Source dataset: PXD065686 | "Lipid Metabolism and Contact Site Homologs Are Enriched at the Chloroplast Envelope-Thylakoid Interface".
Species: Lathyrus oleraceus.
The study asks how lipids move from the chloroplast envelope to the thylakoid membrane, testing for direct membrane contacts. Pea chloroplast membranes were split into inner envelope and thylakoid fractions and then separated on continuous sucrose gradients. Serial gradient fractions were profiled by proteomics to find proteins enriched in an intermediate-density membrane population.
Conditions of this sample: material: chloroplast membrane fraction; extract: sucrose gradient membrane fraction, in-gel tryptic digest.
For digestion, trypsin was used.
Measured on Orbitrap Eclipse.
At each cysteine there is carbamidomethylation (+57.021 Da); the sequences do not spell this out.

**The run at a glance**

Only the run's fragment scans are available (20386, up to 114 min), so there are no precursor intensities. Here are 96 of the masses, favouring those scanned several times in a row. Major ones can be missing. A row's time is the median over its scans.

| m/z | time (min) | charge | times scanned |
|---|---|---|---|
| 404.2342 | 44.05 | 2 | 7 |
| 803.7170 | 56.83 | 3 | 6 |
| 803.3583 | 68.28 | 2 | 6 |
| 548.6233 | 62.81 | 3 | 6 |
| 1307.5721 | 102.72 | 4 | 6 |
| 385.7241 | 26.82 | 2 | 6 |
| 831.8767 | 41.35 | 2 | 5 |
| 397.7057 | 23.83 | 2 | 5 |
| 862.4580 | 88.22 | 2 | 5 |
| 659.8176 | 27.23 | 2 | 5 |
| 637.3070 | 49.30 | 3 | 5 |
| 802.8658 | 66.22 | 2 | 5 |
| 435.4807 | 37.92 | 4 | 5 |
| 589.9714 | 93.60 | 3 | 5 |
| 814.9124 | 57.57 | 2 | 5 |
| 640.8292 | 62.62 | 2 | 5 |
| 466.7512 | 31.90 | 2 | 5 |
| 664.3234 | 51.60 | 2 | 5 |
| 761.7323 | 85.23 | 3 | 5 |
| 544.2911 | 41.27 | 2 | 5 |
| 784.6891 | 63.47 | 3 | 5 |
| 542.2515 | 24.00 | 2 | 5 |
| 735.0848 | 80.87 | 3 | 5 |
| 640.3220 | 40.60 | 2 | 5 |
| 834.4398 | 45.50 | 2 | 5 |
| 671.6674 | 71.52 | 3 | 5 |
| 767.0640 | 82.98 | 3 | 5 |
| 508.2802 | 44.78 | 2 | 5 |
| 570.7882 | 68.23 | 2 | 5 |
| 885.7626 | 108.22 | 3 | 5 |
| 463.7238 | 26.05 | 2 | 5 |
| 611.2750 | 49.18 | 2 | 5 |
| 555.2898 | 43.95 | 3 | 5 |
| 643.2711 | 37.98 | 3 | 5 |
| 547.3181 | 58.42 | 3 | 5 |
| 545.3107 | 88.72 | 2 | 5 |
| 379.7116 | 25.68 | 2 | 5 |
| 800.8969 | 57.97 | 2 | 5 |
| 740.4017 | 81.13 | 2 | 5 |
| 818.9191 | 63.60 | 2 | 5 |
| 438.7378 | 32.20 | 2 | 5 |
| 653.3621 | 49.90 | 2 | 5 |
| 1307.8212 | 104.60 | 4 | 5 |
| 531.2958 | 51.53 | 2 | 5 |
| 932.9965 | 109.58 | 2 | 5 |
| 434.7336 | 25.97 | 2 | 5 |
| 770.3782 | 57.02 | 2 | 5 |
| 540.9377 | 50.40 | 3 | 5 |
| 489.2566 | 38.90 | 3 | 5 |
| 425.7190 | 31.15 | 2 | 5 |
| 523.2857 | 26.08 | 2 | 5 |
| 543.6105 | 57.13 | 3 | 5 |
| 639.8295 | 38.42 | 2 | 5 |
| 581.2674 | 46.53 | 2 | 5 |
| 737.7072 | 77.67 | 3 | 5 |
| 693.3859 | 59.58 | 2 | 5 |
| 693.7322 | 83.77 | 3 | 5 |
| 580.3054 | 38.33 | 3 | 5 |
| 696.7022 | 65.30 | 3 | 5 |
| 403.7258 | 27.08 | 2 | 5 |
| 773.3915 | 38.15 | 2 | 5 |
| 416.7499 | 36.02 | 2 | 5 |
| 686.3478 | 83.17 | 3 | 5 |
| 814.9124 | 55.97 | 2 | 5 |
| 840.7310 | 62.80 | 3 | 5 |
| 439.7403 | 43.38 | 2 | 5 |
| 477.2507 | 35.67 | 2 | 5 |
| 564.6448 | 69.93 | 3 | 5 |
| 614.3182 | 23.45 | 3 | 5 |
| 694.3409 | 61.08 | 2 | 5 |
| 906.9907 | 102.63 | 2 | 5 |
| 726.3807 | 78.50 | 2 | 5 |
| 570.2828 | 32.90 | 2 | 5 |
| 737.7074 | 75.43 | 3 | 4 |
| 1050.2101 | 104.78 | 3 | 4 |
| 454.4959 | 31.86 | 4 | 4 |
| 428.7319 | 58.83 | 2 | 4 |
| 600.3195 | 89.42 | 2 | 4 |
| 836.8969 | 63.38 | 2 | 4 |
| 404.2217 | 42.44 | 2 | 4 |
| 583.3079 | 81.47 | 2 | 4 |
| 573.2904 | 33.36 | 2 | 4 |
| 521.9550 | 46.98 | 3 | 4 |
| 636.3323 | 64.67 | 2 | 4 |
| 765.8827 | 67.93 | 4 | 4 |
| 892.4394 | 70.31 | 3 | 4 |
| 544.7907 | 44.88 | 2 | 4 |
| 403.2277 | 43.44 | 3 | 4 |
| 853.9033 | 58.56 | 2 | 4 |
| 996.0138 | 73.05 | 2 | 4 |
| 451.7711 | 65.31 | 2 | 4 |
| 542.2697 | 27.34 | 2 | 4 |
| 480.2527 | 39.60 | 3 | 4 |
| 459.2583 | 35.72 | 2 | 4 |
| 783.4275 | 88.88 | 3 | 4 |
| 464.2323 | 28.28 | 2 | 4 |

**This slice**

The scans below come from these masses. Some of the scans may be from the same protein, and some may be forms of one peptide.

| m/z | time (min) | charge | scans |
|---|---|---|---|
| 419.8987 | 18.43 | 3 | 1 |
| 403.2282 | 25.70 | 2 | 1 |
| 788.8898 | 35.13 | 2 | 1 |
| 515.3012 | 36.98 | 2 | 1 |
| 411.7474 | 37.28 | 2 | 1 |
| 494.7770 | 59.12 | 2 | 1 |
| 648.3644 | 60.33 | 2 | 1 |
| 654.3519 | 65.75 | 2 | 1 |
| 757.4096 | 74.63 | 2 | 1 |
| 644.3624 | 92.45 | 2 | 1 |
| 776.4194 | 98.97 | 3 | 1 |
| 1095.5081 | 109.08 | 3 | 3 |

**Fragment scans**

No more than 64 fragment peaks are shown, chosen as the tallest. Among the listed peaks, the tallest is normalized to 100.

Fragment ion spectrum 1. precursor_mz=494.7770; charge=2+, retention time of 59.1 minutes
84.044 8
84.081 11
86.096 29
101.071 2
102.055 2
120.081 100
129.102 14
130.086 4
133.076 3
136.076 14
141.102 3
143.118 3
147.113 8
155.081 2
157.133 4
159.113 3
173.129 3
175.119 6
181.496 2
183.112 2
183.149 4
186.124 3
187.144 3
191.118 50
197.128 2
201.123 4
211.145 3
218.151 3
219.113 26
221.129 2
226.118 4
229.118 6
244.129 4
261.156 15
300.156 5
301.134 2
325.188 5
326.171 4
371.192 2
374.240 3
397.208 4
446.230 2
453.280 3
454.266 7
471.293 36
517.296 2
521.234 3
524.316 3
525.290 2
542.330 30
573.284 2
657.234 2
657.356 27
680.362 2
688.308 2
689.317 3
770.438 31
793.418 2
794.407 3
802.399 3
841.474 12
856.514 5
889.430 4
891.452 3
Peptide candidates:
1. FALDAPLNK, good
From: 12-oxophytodienoate reductase 11 (OPDAR, Q9AVK9)
Peaks accounted for:
* 84.081 = K-NH3 immonium
* 86.096 = L/I immonium
* 120.081 = F immonium
* 129.102 = y1-H2O+
* 130.086 = y1-NH3+
* 147.113 = y1+
* 183.149 = internal-PL-CO
* 191.118 = a2+
* 201.123 = internal-LD-CO
* 211.145 = internal-PL
* 219.113 = b2+
* 229.118 = internal-LD
* 244.129 = y2-NH3+
* 261.156 = y2+
* 300.156 = internal-ALD
* 325.188 = internal-PLN
* 371.192 = internal-ALDA
* 374.240 = y3+
* 397.208 = internal-LDAP
* 453.280 = y4-H2O+
* 454.266 = y4-NH3+
* 471.293 = y4+
* 542.330 = y5+
* 657.356 = y6+
* 770.438 = y7+
* 841.474 = y8+

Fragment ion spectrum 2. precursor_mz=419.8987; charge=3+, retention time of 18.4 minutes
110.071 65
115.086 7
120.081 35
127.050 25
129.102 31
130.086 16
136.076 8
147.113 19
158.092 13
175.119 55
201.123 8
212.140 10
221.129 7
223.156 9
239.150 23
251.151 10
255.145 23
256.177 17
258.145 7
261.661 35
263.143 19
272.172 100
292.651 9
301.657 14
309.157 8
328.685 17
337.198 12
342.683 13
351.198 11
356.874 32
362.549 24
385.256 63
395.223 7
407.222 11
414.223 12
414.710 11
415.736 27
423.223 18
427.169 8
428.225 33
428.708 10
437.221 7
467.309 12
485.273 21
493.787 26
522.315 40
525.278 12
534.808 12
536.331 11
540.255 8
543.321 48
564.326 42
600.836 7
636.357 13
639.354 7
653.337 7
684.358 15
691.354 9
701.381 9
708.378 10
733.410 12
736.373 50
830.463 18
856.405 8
Peptide candidates:
1. GDVRPPNHLPR, firm
From: Cytochrome P450 monooxygenase 28 (KIW84_010534, A0A9D4YPN0)
Peaks accounted for:
* 110.071 = H immonium
* 158.092 = y1-NH3+
* 175.119 = y1+
* 223.156 = internal-HL-CO
* 251.151 = internal-HL
* 255.145 = y2-NH3+
* 256.177 = internal-VR
* 261.661 = y4++
* 263.143 = b5++
* 272.172 = y2+
* 309.157 = internal-PPN
* 362.549 = y9+++
* 385.256 = y3+
* 407.222 = y7-NH3++
* 414.223 = precursor-NH3+++
* 415.736 = y7++
* 428.225 = b4+
* 428.708 = b8-NH3++
* 437.221 = b8++
* 485.273 = y8-NH3++
* 493.787 = y8++
* 522.315 = y4+
* 525.278 = b5+
* 534.808 = y9-NH3++
* 543.321 = y9++
* 600.836 = y10++
* 636.357 = y5+
* 708.378 = a7+
* 733.410 = y6+
* 736.373 = b7+
* 830.463 = y7+
* 856.405 = b8-NH3+

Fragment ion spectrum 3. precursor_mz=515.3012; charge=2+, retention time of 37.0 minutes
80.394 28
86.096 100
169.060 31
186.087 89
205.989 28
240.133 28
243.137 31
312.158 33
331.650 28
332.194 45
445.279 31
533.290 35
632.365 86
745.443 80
Peptide candidates:
1. ANVIVASVEK, good
From: Protein DJ-1 C (KIW84_073214, A0A9D4VNJ2)
Peaks accounted for:
* 86.096 = L/I immonium
* 169.060 = b2-NH3+
* 186.087 = b2+
* 533.290 = y5+
* 632.365 = y6+
* 745.443 = y7+

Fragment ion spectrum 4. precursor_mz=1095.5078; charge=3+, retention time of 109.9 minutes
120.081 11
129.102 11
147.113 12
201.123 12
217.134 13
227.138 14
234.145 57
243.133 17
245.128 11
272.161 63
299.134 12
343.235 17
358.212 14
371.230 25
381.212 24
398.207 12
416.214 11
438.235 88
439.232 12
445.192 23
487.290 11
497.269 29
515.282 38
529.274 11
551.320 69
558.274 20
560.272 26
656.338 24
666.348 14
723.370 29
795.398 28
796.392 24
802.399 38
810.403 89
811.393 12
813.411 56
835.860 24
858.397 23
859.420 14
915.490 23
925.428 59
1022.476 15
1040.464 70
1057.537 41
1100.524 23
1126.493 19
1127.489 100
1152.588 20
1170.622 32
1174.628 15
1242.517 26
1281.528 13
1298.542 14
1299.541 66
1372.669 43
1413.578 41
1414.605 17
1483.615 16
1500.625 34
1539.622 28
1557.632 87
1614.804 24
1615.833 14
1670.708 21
Peptide candidates: no peptide assigned

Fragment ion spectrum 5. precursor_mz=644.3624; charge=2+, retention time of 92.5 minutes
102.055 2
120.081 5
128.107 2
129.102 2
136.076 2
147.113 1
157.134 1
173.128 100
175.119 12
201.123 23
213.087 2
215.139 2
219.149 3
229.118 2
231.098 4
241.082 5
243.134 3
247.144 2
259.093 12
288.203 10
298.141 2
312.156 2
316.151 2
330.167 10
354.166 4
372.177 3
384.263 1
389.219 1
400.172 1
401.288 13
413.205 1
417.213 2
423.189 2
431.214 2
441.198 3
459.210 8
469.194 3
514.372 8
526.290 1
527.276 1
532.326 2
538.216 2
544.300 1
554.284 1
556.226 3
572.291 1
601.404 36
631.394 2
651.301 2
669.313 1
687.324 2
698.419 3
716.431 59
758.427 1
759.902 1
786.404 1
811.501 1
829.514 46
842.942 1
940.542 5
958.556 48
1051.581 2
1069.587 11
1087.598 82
Peptide candidates:
1. SIEELDSLLLR, firm
From: DUF7880 domain-containing protein (KIW84_051205, A0A9D4WKL1)
Peaks accounted for:
* 102.055 = E immonium
* 173.128 = a2+
* 175.119 = y1+
* 201.123 = b2+
* 215.139 = internal-IE-CO
* 229.118 = internal-LD
* 231.098 = internal-EE-CO
* 241.082 = internal-EE-H2O
* 243.134 = internal-IE
* 259.093 = internal-EE
* 288.203 = y2+
* 298.141 = internal-LDS-H2O
* 312.156 = b3-H2O+
* 316.151 = internal-LDS
* 330.167 = b3+
* 354.166 = internal-IEE-H2O
* 372.177 = internal-IEE
* 384.263 = y3-NH3+
* 401.288 = y3+
* 431.214 = a4+
* 441.198 = b4-H2O+
* 459.210 = b4+
* 514.372 = y4+
* 544.300 = y9++
* 554.284 = b5-H2O+
* 572.291 = b5+
* 601.404 = y5+
* 669.313 = b6-H2O+
* 687.324 = b6+
* 698.419 = y6-H2O+
* 716.431 = y6+
* 811.501 = y7-H2O+
* 829.514 = y7+
* 940.542 = y8-H2O+
* 958.556 = y8+
* 1069.587 = y9-H2O+
* 1087.598 = y9+

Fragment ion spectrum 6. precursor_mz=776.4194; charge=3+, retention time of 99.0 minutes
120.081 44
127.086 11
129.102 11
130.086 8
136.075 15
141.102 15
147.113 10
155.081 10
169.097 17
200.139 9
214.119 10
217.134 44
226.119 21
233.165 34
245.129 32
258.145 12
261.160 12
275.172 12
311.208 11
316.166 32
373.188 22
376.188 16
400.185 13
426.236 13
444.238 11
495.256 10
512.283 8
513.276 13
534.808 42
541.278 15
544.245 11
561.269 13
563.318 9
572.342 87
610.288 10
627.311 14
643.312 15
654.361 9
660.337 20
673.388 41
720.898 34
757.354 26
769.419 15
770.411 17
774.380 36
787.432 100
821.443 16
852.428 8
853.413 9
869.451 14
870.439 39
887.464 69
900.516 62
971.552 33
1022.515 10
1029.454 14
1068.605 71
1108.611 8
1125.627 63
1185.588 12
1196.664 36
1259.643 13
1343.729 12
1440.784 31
Peptide candidates:
1. FLDANVNIPFAGPAINTPSLQK, firm
From: NADP-dependent oxidoreductase domain-containing protein (KIW84_057180, A0A9D4X0A7)
Peaks accounted for:
* 120.081 = F immonium
* 127.086 = internal-GP-CO
* 129.102 = y1-H2O+
* 130.086 = y1-NH3+
* 141.102 = internal-PA-CO
* 147.113 = y1+
* 155.081 = internal-GP
* 169.097 = internal-PA
* 214.119 = internal-NV
* 217.134 = internal-PF-CO
* 226.119 = internal-AGP
* 233.165 = a2+
* 245.129 = internal-PF
* 258.145 = y2-NH3+
* 261.160 = b2+
* 275.172 = y2+
* 316.166 = internal-PFA
* 373.188 = internal-PFAG
* 376.188 = b3+
* 400.185 = internal-DANV
* 426.236 = internal-INTP
* 534.808 = y10++
* 541.278 = internal-PFAGPA
* 544.245 = b5-NH3+
* 561.269 = b5+
* 563.318 = y11++
* 572.342 = y5+
* 643.312 = b6-NH3+
* 660.337 = b6+
* 673.388 = y6+
* 720.898 = y14++
* 757.354 = b7-NH3+
* 769.419 = y7-H2O+
* 770.411 = precursor-H2O+++
* 774.380 = b7+
* 787.432 = y7+
* 869.451 = b8-H2O+
* 870.439 = b8-NH3+
* 887.464 = b8+
* 900.516 = y8+
* 971.552 = y9+
* 1068.605 = y10+
* 1108.611 = y11-NH3+
* 1125.627 = y11+
* 1185.588 = b11-NH3+
* 1196.664 = y12+
* 1259.643 = b12+
* 1343.729 = y13+
* 1440.784 = y14+

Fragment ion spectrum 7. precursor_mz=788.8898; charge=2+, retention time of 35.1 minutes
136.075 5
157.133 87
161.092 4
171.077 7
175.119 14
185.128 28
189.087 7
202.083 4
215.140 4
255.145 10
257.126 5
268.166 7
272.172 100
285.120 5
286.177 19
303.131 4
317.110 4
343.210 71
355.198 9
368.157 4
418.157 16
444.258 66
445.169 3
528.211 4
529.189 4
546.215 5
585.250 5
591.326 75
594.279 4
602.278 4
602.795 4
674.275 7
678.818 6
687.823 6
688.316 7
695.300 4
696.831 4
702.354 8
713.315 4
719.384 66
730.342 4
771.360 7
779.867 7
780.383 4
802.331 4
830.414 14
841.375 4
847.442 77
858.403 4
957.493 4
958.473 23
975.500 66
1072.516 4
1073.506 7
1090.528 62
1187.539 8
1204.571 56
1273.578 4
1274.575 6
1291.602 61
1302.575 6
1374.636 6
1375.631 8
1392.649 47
Peptide candidates:
1. AITSNDQQQFTAPR, firm
From: 12-oxophytodienoate reductase 11 (OPDAR, Q9AVK9)
Peaks accounted for:
* 157.133 = a2+
* 161.092 = internal-TS-CO
* 171.077 = internal-TS-H2O
* 175.119 = y1+
* 185.128 = b2+
* 189.087 = internal-TS
* 202.083 = internal-SN
* 215.140 = internal-IT
* 255.145 = y2-NH3+
* 257.126 = internal-QQ
* 268.166 = b3-H2O+
* 272.172 = y2+
* 285.120 = internal-TSN-H2O
* 286.177 = b3+
* 303.131 = internal-TSN
* 317.110 = internal-SND
* 343.210 = y3+
* 355.198 = b4-H2O+
* 418.157 = internal-TSND
* 444.258 = y4+
* 445.169 = internal-SNDQ
* 585.250 = b6-NH3+
* 591.326 = y5+
* 594.279 = y10-NH3++
* 602.278 = b6+
* 602.795 = y10++
* 687.823 = y12-H2O++
* 688.316 = y12-NH3++
* 696.831 = y12++
* 702.354 = y6-NH3+
* 713.315 = b7-NH3+
* 719.384 = y6+
* 730.342 = b7+
* 780.383 = precursor-NH3++
* 830.414 = y7-NH3+
* 841.375 = b8-NH3+
* 847.442 = y7+
* 858.403 = b8+
* 957.493 = y8-H2O+
* 958.473 = y8-NH3+
* 975.500 = y8+
* 1072.516 = y9-H2O+
* 1073.506 = y9-NH3+
* 1090.528 = y9+
* 1187.539 = y10-NH3+
* 1204.571 = y10+
* 1274.575 = y11-NH3+
* 1291.602 = y11+
* 1374.636 = y12-H2O+
* 1375.631 = y12-NH3+
* 1392.649 = y12+

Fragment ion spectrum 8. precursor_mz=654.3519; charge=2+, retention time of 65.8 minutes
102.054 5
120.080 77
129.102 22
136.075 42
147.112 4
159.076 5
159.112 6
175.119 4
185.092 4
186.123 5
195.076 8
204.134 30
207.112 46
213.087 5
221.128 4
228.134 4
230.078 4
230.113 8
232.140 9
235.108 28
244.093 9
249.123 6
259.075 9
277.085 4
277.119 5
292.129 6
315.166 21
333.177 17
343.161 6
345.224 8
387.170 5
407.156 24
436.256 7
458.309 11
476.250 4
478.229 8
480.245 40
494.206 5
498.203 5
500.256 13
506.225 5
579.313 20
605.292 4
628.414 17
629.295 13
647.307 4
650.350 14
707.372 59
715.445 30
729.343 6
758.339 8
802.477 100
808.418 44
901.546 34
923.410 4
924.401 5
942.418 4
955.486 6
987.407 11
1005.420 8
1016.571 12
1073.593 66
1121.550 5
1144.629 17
Peptide candidates:
1. YAGDVSSGILLGR, firm
From: Leucine aminopeptidase 1 (KIW84_010593, A0A9D4YLM9)
Peaks accounted for:
* 136.075 = Y immonium
* 175.119 = y1+
* 207.112 = a2+
* 232.140 = y2+
* 235.108 = b2+
* 244.093 = internal-AGD
* 292.129 = b3+
* 343.161 = internal-AGDV
* 345.224 = y3+
* 407.156 = b4+
* 458.309 = y4+
* 478.229 = a5+
* 506.225 = b5+
* 628.414 = y6+
* 715.445 = y7+
* 802.477 = y8+
* 901.546 = y9+
* 1016.571 = y10+
* 1073.593 = y11+
* 1144.629 = y12+
Looks chimeric with: EM[Oxidation]KLEENDFTGAVFEGK, charge 3, m/z 653.97; its peaks: y1+ 147.112, y2+ 204.134, b2+ 277.085, y3+ 333.177, y4+ 480.245, y5+ 579.313, b5+ 647.307, y6+ 650.350, y7+ 707.372, y8+ 808.418, y9+ 955.486, b8+ 1005.420

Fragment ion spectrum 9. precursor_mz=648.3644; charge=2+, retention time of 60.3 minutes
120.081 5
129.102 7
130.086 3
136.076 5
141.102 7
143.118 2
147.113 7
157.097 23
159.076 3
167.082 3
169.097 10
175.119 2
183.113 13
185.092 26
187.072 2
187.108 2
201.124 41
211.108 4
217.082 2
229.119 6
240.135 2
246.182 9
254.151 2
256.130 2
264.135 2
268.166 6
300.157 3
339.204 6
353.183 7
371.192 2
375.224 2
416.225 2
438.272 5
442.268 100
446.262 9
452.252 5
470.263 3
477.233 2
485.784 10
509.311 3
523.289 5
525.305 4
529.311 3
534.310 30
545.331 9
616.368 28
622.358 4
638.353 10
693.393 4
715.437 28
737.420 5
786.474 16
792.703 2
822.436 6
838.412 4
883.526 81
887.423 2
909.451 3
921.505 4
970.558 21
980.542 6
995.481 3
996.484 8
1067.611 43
Peptide candidates:
1. EVPSPAVAVAEVK, firm
From: Plastid lipid-associated protein/fibrillin conserved domain-containing protein (KIW84_014837, A0A9D5BNP7)
Peaks accounted for:
* 129.102 = y1-H2O+
* 130.086 = y1-NH3+
* 141.102 = internal-PA-CO
* 147.113 = y1+
* 157.097 = internal-PS-CO
* 167.082 = internal-PS-H2O
* 169.097 = internal-PA
* 185.092 = internal-PS
* 201.124 = a2+
* 211.108 = b2-H2O+
* 229.119 = b2+
* 246.182 = y2+
* 256.130 = internal-SPA
* 268.166 = internal-PAV
* 300.157 = internal-VAE
* 339.204 = internal-PAVA
* 353.183 = internal-PSPA
* 371.192 = internal-AVAE
* 375.224 = y3+
* 438.272 = internal-PAVAV
* 442.268 = y9++
* 446.262 = y4+
* 452.252 = internal-PSPAV
* 485.784 = y10++
* 509.311 = internal-PAVAVA
* 523.289 = internal-PSPAVA
* 525.305 = y11-H2O++
* 534.310 = y11++
* 545.331 = y5+
* 616.368 = y6+
* 715.437 = y7+
* 786.474 = y8+
* 883.526 = y9+
* 921.505 = b10+
* 970.558 = y10+
* 1067.611 = y11+

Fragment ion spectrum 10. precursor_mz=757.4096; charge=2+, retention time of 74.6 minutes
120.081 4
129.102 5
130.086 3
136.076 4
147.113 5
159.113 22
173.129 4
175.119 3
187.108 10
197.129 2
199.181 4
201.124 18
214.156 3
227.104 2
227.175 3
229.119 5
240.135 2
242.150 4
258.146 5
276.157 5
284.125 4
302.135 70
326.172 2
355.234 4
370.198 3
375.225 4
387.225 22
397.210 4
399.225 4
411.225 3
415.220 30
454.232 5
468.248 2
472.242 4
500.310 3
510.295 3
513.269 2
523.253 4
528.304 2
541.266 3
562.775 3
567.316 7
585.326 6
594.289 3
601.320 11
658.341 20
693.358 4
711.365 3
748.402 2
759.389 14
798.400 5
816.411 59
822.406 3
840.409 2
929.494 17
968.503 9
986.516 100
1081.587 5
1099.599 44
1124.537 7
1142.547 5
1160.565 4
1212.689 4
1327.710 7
Peptide candidates:
1. SVDIIGLGTGPEVEK, firm
From: Leucine aminopeptidase 1 (KIW84_010593, A0A9D4YLM9)
Peaks accounted for:
* 129.102 = y1-H2O+
* 130.086 = y1-NH3+
* 147.113 = y1+
* 159.113 = a2+
* 187.108 = b2+
* 199.181 = internal-II-CO
* 201.124 = internal-DI-CO
* 227.104 = internal-PE
* 227.175 = internal-II
* 229.119 = internal-DI
* 258.146 = y2-H2O+
* 276.157 = y2+
* 284.125 = b3-H2O+
* 302.135 = b3+
* 326.172 = internal-PEV
* 375.225 = y3+
* 387.225 = a4+
* 397.210 = b4-H2O+
* 399.225 = internal-DIIG
* 415.220 = b4+
* 500.310 = a5+
* 510.295 = b5-H2O+
* 528.304 = b5+
* 567.316 = b6-H2O+
* 585.326 = b6+
* 601.320 = y5+
* 658.341 = y6+
* 748.402 = precursor-H2O++
* 759.389 = y7+
* 798.400 = y8-H2O+
* 816.411 = y8+
* 929.494 = y9+
* 968.503 = y10-H2O+
* 986.516 = y10+
* 1081.587 = y11-H2O+
* 1099.599 = y11+
* 1212.689 = y12+
* 1327.710 = y13+

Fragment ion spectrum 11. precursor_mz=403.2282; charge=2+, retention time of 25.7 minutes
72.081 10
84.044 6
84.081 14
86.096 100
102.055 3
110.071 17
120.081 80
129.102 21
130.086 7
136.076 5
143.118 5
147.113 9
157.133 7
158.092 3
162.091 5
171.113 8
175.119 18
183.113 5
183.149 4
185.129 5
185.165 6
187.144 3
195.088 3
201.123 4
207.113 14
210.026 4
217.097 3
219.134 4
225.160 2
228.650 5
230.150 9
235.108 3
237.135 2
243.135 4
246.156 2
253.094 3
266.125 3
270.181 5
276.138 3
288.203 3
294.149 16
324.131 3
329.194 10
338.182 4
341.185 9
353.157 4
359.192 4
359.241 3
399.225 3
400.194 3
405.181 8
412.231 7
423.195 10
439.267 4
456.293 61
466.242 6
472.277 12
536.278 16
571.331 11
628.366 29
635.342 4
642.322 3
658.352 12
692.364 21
Peptide candidates:
1. IGVLEM[Oxidation]K, firm
From: Peroxisomal and mitochondrial division factor 2-like (KIW84_020424, A0A9D5B7B8)
Peaks accounted for:
* 72.081 = V immonium
* 84.044 = E-H2O immonium
* 84.081 = K-NH3 immonium
* 86.096 = L/I immonium
* 102.055 = E immonium
* 129.102 = y1-H2O+
* 130.086 = y1-NH3+
* 143.118 = a2+
* 147.113 = y1+
* 171.113 = b2+
* 230.150 = y2-CH4SO+
* 270.181 = b3+
* 276.138 = y2-H2O+
* 294.149 = y2+
* 359.192 = y3-CH4SO+
* 399.225 = internal-GVLE
* 405.181 = y3-H2O+
* 423.195 = y3+
* 472.277 = y4-CH4SO+
* 536.278 = y4+
* 628.366 = y6-CH4SO+
* 635.342 = y5+
* 692.364 = y6+

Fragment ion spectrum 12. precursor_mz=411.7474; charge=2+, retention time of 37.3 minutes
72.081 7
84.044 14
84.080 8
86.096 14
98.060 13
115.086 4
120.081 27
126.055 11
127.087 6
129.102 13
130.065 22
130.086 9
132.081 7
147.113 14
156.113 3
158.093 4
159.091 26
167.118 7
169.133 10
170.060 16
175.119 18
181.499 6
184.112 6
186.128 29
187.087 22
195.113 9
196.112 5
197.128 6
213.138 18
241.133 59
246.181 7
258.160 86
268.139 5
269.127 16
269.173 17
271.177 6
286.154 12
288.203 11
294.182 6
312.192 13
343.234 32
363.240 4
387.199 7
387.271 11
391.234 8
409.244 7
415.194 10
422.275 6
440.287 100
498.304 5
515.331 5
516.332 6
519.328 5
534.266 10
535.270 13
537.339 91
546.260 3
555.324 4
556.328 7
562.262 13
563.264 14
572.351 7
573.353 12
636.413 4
Peptide candidates:
1. WVPPPVK, firm
From: NADP-dependent oxidoreductase domain-containing protein (KIW84_057180, A0A9D4X0A7)
Peaks accounted for:
* 72.081 = V immonium
* 84.080 = K-NH3 immonium
* 129.102 = y1-H2O+
* 130.086 = y1-NH3+
* 147.113 = y1+
* 159.091 = W immonium
* 167.118 = internal-PP-CO
* 169.133 = internal-VP-CO
* 195.113 = internal-PP
* 197.128 = internal-VP
* 246.181 = y2+
* 258.160 = a2+
* 269.173 = y5++
* 286.154 = b2+
* 294.182 = internal-VPP
* 343.234 = y3+
* 391.234 = internal-VPPP
* 422.275 = y4-H2O+
* 440.287 = y4+
* 537.339 = y5+
* 636.413 = y6+
Looks chimeric with: EREFPGQVLR, charge 3, m/z 410.89; its peaks: y1+ 175.119, y2+ 288.203, y3+ 387.271, b3+ 415.194, y4+ 515.331, b4+ 562.262, y5+ 572.351

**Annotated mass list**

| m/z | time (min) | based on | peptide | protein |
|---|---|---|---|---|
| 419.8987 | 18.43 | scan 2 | GDVRPPNHLPR | Cytochrome P450 monooxygenase 28 (A0A9D4YPN0) |
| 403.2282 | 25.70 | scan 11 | IGVLEM[Oxidation]K | Peroxisomal and mitochondrial division factor 2-like (A0A9D5B7B8) |
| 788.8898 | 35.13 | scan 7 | AITSNDQQQFTAPR | OPDAR |
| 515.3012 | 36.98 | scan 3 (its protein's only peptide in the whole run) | ANVIVASVEK | Protein DJ-1 C (A0A9D4VNJ2) (rests on one peptide) |
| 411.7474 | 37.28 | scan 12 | WVPPPVK | NADP-dependent oxidoreductase domain-containing protein (A0A9D4X0A7) |
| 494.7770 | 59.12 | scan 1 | FALDAPLNK | OPDAR |
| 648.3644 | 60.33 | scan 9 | EVPSPAVAVAEVK | Plastid lipid-associated protein/fibrillin conserved domain-containing protein (A0A9D5BNP7) |
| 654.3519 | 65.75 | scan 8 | YAGDVSSGILLGR | Leucine aminopeptidase 1 (A0A9D4YLM9) |
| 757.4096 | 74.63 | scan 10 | SVDIIGLGTGPEVEK | Leucine aminopeptidase 1 (A0A9D4YLM9) |
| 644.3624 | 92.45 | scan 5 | SIEELDSLLLR | DUF7880 domain-containing protein (A0A9D4WKL1) |
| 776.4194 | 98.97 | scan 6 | FLDANVNIPFAGPAINTPSLQK | NADP-dependent oxidoreductase domain-containing protein (A0A9D4X0A7) |
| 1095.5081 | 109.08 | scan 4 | not assigned | - |

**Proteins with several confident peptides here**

- Scans 1 and 7: 2 peptides of 12-oxophytodienoate reductase 11 (OPDAR, Q9AVK9). These scans cover residues 131-144 and 332-340 of its 371 residues.
- Scans 6 and 12: 2 peptides of NADP-dependent oxidoreductase domain-containing protein (KIW84_057180, A0A9D4X0A7). These scans cover residues 139-145 and 265-286 of its 390 residues.
- Scans 8 and 10: 2 peptides of Leucine aminopeptidase 1 (KIW84_010593, A0A9D4YLM9). These scans cover residues 228-242 and 246-258 of its 571 residues.